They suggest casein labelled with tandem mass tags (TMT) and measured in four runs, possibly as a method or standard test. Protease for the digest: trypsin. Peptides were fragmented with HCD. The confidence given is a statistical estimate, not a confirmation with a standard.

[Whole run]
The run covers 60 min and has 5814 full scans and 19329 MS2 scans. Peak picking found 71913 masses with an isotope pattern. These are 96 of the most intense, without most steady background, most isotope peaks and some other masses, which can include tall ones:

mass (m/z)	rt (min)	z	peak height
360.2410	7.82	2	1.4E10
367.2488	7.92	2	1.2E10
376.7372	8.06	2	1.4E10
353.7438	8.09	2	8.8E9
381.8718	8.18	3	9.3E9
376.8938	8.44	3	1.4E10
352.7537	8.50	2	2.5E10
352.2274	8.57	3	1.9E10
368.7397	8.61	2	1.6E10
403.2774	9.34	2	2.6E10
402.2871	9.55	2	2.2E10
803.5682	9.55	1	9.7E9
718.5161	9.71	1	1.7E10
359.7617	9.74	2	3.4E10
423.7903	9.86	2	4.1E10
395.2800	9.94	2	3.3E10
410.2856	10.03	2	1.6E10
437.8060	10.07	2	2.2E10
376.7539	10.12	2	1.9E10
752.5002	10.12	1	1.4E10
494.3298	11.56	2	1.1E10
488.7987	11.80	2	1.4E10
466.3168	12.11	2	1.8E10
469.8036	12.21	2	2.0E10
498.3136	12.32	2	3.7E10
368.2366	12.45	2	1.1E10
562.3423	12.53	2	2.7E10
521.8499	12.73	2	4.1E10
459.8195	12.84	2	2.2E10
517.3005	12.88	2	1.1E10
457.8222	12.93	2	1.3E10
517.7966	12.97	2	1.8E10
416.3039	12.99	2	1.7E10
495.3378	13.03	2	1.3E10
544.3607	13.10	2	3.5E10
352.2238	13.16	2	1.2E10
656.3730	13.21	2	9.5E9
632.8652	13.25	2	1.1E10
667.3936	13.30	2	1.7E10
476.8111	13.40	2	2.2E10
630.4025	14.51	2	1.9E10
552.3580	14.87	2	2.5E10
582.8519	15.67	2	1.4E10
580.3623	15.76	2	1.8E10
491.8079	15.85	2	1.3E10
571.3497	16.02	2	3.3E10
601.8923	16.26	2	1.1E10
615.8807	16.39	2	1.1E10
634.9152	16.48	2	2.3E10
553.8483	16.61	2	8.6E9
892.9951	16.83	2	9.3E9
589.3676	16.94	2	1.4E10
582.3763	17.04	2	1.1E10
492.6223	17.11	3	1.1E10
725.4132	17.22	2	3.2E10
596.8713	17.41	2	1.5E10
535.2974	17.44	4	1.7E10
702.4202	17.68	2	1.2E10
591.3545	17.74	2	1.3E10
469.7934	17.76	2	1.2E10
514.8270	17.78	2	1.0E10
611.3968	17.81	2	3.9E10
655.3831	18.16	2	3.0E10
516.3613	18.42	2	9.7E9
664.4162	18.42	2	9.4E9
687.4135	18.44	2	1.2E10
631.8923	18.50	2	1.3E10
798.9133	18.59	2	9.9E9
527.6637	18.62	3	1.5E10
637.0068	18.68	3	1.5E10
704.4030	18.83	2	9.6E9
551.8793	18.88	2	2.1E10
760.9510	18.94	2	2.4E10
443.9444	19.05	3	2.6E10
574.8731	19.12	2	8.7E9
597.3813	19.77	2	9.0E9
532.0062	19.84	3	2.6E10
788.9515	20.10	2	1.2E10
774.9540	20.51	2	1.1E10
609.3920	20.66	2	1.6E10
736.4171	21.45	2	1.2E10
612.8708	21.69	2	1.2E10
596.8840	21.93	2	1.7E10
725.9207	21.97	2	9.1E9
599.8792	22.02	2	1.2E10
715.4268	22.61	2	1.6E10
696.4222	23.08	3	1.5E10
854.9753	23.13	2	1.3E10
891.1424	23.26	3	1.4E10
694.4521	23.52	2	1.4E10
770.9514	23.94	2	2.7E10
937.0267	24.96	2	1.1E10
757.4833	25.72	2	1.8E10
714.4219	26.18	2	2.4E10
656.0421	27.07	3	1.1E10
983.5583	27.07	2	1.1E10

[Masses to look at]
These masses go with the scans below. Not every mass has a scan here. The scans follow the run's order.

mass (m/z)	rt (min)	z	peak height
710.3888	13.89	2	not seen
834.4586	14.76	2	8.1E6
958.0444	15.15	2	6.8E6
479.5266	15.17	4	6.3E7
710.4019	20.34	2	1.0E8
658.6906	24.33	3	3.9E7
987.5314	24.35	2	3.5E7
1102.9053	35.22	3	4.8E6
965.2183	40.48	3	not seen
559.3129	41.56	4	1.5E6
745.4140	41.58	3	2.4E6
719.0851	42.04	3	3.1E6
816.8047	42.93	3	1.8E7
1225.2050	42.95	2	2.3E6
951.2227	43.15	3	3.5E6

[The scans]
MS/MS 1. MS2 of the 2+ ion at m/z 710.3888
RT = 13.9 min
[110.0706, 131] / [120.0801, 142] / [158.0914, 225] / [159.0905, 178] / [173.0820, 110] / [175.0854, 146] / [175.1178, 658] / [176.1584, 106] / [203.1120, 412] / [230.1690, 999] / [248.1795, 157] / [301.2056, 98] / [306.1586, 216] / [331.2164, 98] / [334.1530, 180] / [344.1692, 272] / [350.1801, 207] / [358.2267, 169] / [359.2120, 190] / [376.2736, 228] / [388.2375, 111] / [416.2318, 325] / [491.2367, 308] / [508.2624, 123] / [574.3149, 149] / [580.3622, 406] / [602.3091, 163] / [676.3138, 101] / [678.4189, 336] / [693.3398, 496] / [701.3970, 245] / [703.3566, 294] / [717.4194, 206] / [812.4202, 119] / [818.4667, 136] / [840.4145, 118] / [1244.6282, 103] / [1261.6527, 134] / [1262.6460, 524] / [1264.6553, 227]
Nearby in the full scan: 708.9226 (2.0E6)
Matched peaks: y1 +K(tmt) (376.2736) | y3 +GF (580.3622) | y4 +H (717.4194) | y4²⁺ (359.2120) | y5 +T (818.4667) | b2 +(tmt)-GE (416.2318) | b3 +W (602.3091) | b4 +T (703.3566) | b5 +H (840.4145) | a2 (388.2375) | a3 (574.3149) | a5 (812.4202) | Imm-H (110.0706) | Imm-F (120.0801) | Imm-W (159.0905) | whole tag (230.1690)
Assignment: (tmt)-GEWTHGFK(tmt)
Estimated confidence: near certain, 99%

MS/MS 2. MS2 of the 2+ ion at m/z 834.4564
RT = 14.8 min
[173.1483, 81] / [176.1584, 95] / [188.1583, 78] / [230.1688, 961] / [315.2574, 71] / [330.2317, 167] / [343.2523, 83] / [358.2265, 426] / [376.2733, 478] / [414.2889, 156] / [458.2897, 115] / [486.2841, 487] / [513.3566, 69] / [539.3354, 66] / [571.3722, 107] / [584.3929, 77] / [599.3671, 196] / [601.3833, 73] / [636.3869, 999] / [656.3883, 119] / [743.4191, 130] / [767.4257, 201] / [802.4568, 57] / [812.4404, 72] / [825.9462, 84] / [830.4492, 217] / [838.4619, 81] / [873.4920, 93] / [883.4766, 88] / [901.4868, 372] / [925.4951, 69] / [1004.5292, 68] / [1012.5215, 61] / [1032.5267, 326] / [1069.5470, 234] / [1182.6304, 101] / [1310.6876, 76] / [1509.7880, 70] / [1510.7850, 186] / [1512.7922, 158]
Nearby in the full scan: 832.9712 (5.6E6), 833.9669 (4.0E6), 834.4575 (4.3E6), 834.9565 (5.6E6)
Matched peaks: y1 +K(tmt) (376.2733) | y2 +Y (539.3354) | y3 +P (636.3869) | y4 +M (767.4257) | y5 +A (838.4619) | y6 +S (925.4951) | y7 +S (1012.5215) | y8 +G (1069.5470) | y9 +I (1182.6304) | y10 +Q (1310.6876) | b1 +(tmt)-Q (358.2265) | b2 +Q (486.2841) | b3 +I (599.3671) | b4 +G (656.3883) | b5 +S (743.4191) | b6 +S (830.4492) | b7 +A (901.4868) | b8 +M (1032.5267) | b6-H2O (812.4404) | b7-H2O (883.4766) | a1 (330.2317) | a2 (458.2897) | a3 (571.3722) | a6 (802.4568) | a7 (873.4920) | a8 (1004.5292) | precursor-NH3²⁺ (825.9462) | whole tag (230.1688)
Assignment: (tmt)-QQIGSSAMPYK(tmt)
Estimated confidence: near certain, 99%

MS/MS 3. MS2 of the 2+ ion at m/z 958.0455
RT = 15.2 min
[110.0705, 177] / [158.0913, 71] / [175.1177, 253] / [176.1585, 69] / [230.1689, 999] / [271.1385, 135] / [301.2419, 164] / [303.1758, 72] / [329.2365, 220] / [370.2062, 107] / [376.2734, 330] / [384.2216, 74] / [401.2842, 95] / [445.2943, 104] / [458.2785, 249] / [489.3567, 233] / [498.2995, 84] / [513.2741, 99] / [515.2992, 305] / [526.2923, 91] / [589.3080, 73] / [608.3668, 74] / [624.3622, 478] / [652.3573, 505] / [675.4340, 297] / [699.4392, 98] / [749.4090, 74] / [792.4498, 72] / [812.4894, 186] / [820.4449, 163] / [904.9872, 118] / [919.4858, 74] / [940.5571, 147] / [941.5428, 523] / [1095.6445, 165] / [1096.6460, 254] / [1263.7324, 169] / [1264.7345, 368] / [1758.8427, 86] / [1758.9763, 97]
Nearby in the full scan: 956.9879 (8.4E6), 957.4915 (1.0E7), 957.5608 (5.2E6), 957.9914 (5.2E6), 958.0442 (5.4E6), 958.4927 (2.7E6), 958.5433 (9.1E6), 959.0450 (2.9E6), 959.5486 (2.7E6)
Matched peaks: y1 +K(tmt) (376.2734) | y2 +L (489.3567) | y3 +W (675.4340) | y4 +H (812.4894) | y7 +PSV (1095.6445) | y9 +PA (1263.7324) | b1 +(tmt)-V (329.2365) | b2 +E (458.2785) | b3 +G (515.2992) | b4 +H (652.3573) | b5 +P (749.4090) | b6 +A (820.4449) | a1 (301.2419) | a4 (624.3622) | a6 (792.4498) | PAPSVH internal (589.3080) | Imm-H (110.0705) | whole tag (230.1689)
Assignment: (tmt)-VEGHPAPSVHWLK(tmt)
Estimated confidence: near certain, 99%

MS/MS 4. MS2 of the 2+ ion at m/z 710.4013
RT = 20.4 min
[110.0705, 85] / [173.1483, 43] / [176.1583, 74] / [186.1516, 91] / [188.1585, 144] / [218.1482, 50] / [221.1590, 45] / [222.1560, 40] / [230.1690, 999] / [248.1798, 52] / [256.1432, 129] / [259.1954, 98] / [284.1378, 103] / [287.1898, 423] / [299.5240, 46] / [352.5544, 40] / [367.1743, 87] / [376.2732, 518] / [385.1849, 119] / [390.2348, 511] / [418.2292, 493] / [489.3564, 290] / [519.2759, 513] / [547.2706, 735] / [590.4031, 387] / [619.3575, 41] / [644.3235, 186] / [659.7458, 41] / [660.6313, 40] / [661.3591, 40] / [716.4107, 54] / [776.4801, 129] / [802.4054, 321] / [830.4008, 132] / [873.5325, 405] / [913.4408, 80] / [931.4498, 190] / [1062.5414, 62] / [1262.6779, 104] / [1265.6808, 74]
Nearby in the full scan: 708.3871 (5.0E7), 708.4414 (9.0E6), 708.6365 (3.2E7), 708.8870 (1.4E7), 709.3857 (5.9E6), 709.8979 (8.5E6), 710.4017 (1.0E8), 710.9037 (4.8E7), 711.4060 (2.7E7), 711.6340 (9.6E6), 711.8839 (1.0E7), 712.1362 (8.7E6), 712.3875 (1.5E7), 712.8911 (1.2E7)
Matched peaks: y1 +K(tmt) (376.2732) | y2 +L (489.3564) | y3 +T (590.4031) | y4 +W (776.4801) | y5 +P (873.5325) | b1 +(tmt)-G (287.1898) | b2 +M (418.2292) | b3 +E (547.2706) | b4 +P (644.3235) | b5 +W (830.4008) | b6 +T (931.4498) | b6-H2O (913.4408) | a1 (259.1954) | a2 (390.2348) | a3 (519.2759) | a5 (802.4054) | PW-CO internal (256.1432) | PW internal (284.1378) | PWT-H2O internal (367.1743) | PWT internal (385.1849) | whole tag (230.1690)
Assignment: (tmt)-GMEPWTLK(tmt)
Estimated confidence: near certain, 99%

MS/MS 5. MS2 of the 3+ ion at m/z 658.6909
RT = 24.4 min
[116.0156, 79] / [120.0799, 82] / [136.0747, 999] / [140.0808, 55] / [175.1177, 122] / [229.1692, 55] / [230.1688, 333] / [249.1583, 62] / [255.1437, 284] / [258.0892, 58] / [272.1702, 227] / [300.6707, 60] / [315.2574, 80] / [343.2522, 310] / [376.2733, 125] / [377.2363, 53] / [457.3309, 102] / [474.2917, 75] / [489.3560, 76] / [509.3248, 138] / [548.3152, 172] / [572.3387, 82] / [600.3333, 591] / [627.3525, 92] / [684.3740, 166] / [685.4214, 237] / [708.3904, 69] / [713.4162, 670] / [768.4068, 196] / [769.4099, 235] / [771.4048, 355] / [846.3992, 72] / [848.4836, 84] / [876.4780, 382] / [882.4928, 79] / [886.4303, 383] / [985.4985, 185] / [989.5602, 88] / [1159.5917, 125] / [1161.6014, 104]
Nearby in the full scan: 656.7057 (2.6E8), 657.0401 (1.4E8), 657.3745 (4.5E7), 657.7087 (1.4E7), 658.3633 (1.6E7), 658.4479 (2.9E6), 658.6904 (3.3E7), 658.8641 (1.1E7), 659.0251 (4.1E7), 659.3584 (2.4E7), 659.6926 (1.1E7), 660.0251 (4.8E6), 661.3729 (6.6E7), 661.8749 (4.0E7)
Matched peaks: y1 +R (175.1177) | y2 +P (272.1702) | y6 (627.3525) | y7 +G (684.3740) | y8 +S (771.4048) | y9 +D (886.4303) | y10 +V (985.4985) | b1 +(tmt)-L (343.2522) | b3 +PC(cam) (600.3333) | b4 +I (713.4162) | b5 +Y (876.4780) | b6 +L (989.5602) | y2-NH3 (255.1437) | a1 (315.2574) | a3 (572.3387) | a4 (685.4214) | a5 (848.4836) | PC(cam) internal (258.0892) | Imm-Y (136.0747) | whole tag (230.1688)
Assignment: (tmt)-LPC(cam)IYLVDSGGANLPR
Estimated confidence: near certain, 99%

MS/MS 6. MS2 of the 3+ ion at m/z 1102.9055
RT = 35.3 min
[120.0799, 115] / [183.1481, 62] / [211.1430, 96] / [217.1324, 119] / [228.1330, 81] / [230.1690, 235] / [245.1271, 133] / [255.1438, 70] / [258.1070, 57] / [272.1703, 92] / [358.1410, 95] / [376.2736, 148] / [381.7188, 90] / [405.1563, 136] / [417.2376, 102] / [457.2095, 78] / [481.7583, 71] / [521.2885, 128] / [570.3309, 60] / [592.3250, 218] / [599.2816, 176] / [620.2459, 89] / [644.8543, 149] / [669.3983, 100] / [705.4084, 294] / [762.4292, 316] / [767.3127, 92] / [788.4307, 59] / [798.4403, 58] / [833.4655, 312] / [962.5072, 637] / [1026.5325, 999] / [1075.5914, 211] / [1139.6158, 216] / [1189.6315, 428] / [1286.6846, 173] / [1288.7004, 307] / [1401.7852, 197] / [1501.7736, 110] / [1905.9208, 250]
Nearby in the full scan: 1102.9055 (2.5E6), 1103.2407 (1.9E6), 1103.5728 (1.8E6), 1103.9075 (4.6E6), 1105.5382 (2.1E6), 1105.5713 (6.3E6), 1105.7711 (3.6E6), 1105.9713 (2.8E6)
Matched peaks: y2 +PR (272.1703) | y5 +INA (570.3309) | y6 +V (669.3983) | y7 +E (798.4403) | y9 +PM (1026.5325) | y10 +I (1139.6158) | y11 +F (1286.6846) | y13 +SQ (1501.7736) | y16 +PFC(cam) (1905.9208) | b2 +(tmt)-YQ (521.2885) | b3 +A (592.3250) | b4 +L (705.4084) | b5 +G (762.4292) | b6 +A (833.4655) | b7 +E (962.5072) | b8 +L (1075.5914) | b9 +N (1189.6315) | b10 +V (1288.7004) | b11 +L (1401.7852) | y2-NH3 (255.1438) | LP-CO internal (183.1481) | LP internal (211.1430) | PF-CO internal (217.1324) | LN internal (228.1330) | PF internal (245.1271) | GAE internal (258.1070) | PME internal (358.1410) | PFC(cam) internal (405.1563) | PMEV internal (457.2095) | PFC(cam)SQ internal (620.2459) | PFC(cam)SQF internal (767.3127) | Imm-F (120.0799) | whole tag (230.1690)
Assignment: (tmt)-YQALGAELNVLPFC(cam)SQFIPMEVINAPR
Estimated confidence: near certain, 99%

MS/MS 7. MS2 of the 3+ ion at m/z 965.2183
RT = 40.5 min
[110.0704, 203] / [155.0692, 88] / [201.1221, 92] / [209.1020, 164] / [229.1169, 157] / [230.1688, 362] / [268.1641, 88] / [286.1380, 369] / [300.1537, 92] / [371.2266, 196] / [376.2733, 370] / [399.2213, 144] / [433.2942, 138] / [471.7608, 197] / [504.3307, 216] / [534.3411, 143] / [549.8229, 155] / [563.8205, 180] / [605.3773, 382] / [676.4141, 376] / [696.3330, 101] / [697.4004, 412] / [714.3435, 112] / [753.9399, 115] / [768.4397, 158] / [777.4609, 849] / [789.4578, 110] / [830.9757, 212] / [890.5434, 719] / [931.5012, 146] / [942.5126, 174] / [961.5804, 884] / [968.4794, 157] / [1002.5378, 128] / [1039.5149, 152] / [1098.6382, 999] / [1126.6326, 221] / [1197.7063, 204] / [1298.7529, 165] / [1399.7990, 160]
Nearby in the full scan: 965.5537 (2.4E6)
Matched peaks: y1 +K(tmt) (376.2733) | y2 +G (433.2942) | y3 +T (534.3411) | y4 +Y (697.4004) | y5 +A (768.4397) | y6 +Y (931.5012) | y7 +A (1002.5378) | b6 (942.5126) | b6²⁺ (471.7608) | b8 +IA (1126.6326) | b8²⁺ (563.8205) | b12²⁺ (753.9399) | b13²⁺ +A (789.4578) | b14-H2O²⁺ (830.9757) | a8 (1098.6382) | PLG internal (268.1641) | DIA internal (300.1537) | whole tag (230.1688)
Assignment: (tmt)-RVDLNDIAPLGLATVIAYAYTGK(tmt) isolated at M+1
Estimated confidence: near certain, 99%

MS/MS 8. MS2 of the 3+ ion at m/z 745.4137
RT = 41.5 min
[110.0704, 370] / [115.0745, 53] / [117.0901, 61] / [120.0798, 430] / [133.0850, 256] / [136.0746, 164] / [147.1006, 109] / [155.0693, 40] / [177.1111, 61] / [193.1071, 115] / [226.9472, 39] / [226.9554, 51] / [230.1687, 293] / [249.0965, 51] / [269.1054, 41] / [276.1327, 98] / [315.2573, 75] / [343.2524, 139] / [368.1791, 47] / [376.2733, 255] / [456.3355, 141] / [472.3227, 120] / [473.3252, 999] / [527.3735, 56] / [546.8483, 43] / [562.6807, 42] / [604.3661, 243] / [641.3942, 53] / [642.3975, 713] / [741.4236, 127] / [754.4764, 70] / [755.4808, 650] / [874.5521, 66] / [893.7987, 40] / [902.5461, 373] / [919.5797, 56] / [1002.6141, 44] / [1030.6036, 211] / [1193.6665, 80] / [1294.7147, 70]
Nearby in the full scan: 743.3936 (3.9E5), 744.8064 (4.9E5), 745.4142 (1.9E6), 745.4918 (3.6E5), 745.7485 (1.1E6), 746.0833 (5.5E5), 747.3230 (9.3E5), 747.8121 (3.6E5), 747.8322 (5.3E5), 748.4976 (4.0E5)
Matched peaks: y1 +K(tmt) (376.2733) | y2 +P (473.3252) | y3 +M (604.3661) | y4 +H (741.4236) | b1 +(tmt)-I (343.2524) | b2 +I (456.3355) | b3 +A (527.3735) | b4 +D (642.3975) | b5 +I (755.4808) | b6 +F (902.5461) | b7 +Q (1030.6036) | b8 +Y (1193.6665) | b9 +T (1294.7147) | a1 (315.2573) | a6 (874.5521) | a7 (1002.6141) | HM internal (269.1054) | FQ internal (276.1327) | Imm-H (110.0704) | Imm-F (120.0798) | Imm-Y (136.0746) | whole tag (230.1687)
Assignment: (tmt)-IIADIFQYTAQHMPK(tmt)
Estimated confidence: near certain, 99%

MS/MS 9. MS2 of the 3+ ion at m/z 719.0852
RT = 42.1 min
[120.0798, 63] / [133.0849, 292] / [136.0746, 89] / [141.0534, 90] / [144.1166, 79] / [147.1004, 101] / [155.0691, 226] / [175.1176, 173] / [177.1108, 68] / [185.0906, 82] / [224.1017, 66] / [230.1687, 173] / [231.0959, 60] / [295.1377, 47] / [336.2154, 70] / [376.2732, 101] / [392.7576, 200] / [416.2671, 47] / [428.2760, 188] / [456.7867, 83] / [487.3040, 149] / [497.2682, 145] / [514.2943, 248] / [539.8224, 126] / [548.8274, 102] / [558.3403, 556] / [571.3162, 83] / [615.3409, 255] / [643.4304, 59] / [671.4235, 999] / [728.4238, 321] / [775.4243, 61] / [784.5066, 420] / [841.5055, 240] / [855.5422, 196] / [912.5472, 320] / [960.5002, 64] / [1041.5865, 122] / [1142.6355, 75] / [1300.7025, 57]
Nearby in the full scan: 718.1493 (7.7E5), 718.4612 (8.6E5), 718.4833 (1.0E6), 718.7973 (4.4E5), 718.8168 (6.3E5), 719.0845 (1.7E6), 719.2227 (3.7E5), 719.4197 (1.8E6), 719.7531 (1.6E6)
Matched peaks: y1 +R (175.1176) | y4 +PLE (514.2943) | y5 +T (615.3409) | y6 +L (728.4238) | y7 +I (841.5055) | y8 +A (912.5472) | y9 +E (1041.5865) | y10 +T (1142.6355) | y12 +GT (1300.7025) | b2 +(tmt)-SV (416.2671) | b3 +A (487.3040) | b4 +A (558.3403) | b5 +L (671.4235) | b6 +L (784.5066) | b7 +A (855.5422) | y4-NH3 (497.2682) | a5 (643.4304) | TE internal (231.0959) | whole tag (230.1687)
Assignment: (tmt)-SVAALLAGTTEAILTPLER
Estimated confidence: near certain, 99%

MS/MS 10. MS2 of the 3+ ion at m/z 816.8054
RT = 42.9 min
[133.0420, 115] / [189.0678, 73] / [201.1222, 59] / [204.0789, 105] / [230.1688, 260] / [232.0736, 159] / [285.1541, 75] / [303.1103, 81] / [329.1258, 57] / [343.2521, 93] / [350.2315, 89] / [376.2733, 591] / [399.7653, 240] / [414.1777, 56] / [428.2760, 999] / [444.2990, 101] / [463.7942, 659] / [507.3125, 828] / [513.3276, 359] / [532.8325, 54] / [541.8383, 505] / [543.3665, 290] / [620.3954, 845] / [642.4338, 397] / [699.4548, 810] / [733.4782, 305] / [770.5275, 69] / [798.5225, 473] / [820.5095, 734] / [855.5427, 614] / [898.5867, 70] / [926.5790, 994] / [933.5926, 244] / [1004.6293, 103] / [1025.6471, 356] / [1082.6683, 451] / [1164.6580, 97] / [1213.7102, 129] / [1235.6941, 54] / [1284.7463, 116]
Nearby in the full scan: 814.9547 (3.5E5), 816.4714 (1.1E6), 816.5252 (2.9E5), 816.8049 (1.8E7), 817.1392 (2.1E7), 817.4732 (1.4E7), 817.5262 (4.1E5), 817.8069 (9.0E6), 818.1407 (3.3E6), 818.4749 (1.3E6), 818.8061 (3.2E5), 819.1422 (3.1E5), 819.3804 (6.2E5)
Matched peaks: y1 +K(tmt) (376.2733) | y2 +M (507.3125) | y3 +L (620.3954) | y4 +I (733.4782) | y5 +S (820.5095) | y6 +I (933.5926) | y7 +A (1004.6293) | y8 +C(cam) (1164.6580) | y9 +A (1235.6941) | b1 +(tmt)-I (343.2521) | b2 +T (444.2990) | b3 +V (543.3665) | b4 +V (642.4338) | b5 +G (699.4548) | b6 +V (798.5225) | b7 +G (855.5427) | b8 +A (926.5790) | b9 +V (1025.6471) | b10 +G (1082.6683) | b11 +M (1213.7102) | b12 +A (1284.7463) | a6 (770.5275) | a8 (898.5867) | GM internal (189.0678) | TV internal (201.1222) | AC(cam)-CO internal (204.0789) | AC(cam) internal (232.0736) | GVGA internal (285.1541) | AC(cam)A internal (303.1103) | Imm-C(cam) (133.0420) | whole tag (230.1688)
Assignment: (tmt)-ITVVGVGAVGMAC(cam)AISILMK(tmt)
Estimated confidence: near certain, 99%

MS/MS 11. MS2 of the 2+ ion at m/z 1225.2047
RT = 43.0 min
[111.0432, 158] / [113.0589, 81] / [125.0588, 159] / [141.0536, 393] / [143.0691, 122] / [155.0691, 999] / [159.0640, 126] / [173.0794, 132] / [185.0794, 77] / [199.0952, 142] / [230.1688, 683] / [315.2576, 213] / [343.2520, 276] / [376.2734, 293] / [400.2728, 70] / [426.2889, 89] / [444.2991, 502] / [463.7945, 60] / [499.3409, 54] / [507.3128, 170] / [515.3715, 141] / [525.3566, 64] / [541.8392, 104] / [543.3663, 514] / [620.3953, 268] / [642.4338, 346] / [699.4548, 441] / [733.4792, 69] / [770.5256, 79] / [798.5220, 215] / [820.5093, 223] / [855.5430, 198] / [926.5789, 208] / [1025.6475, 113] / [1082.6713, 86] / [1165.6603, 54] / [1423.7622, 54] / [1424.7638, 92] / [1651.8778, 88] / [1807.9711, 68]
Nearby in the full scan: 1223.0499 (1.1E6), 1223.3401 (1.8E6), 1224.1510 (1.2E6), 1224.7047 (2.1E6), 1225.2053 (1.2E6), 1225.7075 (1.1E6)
Matched peaks: y1 +K(tmt) (376.2734) | y2 +M (507.3128) | y3 +L (620.3953) | y4 +I (733.4792) | y5 +S (820.5093) | y11 (1423.7622) | b1 +(tmt)-I (343.2520) | b2 +T (444.2991) | b3 +V (543.3663) | b4 +V (642.4338) | b5 +G (699.4548) | b6 +V (798.5220) | b7 +G (855.5430) | b8 +A (926.5789) | b9 +V (1025.6475) | b10 +G (1082.6713) | b2-H2O (426.2889) | b3-H2O (525.3566) | a1 (315.2576) | a3 (515.3715) | a6 (770.5256) | whole tag (230.1688) | y11 M+1 (1424.7638)
Assignment: (tmt)-ITVVGVGAVGMAC(cam)AISILMK(tmt) isolated at M+1
Estimated confidence: near certain, 99%

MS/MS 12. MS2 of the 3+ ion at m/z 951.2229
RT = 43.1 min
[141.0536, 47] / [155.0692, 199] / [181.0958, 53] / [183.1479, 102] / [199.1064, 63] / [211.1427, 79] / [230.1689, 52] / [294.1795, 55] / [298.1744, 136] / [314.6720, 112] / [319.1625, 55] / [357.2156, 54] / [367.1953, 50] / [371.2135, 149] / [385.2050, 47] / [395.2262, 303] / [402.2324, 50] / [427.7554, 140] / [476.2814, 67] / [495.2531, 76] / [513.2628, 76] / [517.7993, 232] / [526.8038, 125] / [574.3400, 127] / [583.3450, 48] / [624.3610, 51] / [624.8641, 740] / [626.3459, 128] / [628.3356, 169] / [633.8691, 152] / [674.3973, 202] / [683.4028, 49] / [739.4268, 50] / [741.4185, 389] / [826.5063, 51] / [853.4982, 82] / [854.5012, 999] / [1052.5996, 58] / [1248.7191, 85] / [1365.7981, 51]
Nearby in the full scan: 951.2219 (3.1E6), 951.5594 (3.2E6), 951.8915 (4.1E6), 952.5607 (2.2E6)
Matched peaks: b3 +(tmt)-HNF (628.3356) | b3²⁺ (314.6720) | b4 +I (741.4185) | b4²⁺ (371.2135) | b5 +L (854.5012) | b5²⁺ (427.7554) | b6²⁺ +P (476.2814) | b7 +T (1052.5996) | b7²⁺ (526.8038) | b8²⁺ +L (583.3450) | b9²⁺ +T (633.8691) | b10 +V (1365.7981) | b10²⁺ (683.4028) | b7-H2O²⁺ (517.7993) | b8-H2O²⁺ (574.3400) | b9-H2O (1248.7191) | b9-H2O²⁺ (624.8641) | b10-H2O²⁺ (674.3973) | a5 (826.5063) | PT-H2O internal (181.0958) | LP-CO internal (183.1479) | PT internal (199.1064) | LP internal (211.1427) | PLS internal (298.1744) | PLSS internal (385.2050) | PLSSQ internal (513.2628) | PLSSQL internal (626.3459) | whole tag (230.1689)
Assignment: (tmt)-HNFILPTLTVLSTLTLPLSSQLIT
Estimated confidence: very likely, 90%

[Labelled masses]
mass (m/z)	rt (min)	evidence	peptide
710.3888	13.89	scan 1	(tmt)-GEWTHGFK(tmt)
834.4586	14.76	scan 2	(tmt)-QQIGSSAMPYK(tmt)
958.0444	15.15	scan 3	(tmt)-VEGHPAPSVHWLK(tmt)
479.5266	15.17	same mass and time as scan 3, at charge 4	(tmt)-VEGHPAPSVHWLK(tmt)
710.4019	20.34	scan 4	(tmt)-GMEPWTLK(tmt)
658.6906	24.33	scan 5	(tmt)-LPC(cam)IYLVDSGGANLPR
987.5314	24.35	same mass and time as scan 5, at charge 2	(tmt)-LPC(cam)IYLVDSGGANLPR
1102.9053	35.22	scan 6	(tmt)-YQALGAELNVLPFC(cam)SQFIPMEVINAPR
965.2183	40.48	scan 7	(tmt)-RVDLNDIAPLGLATVIAYAYTGK(tmt) isolated at M+1
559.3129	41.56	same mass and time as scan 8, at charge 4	(tmt)-IIADIFQYTAQHMPK(tmt)
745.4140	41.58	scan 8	(tmt)-IIADIFQYTAQHMPK(tmt)
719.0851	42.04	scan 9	(tmt)-SVAALLAGTTEAILTPLER
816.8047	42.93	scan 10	(tmt)-ITVVGVGAVGMAC(cam)AISILMK(tmt)
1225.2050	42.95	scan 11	(tmt)-ITVVGVGAVGMAC(cam)AISILMK(tmt) isolated at M+1
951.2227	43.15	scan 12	(tmt)-HNFILPTLTVLSTLTLPLSSQLIT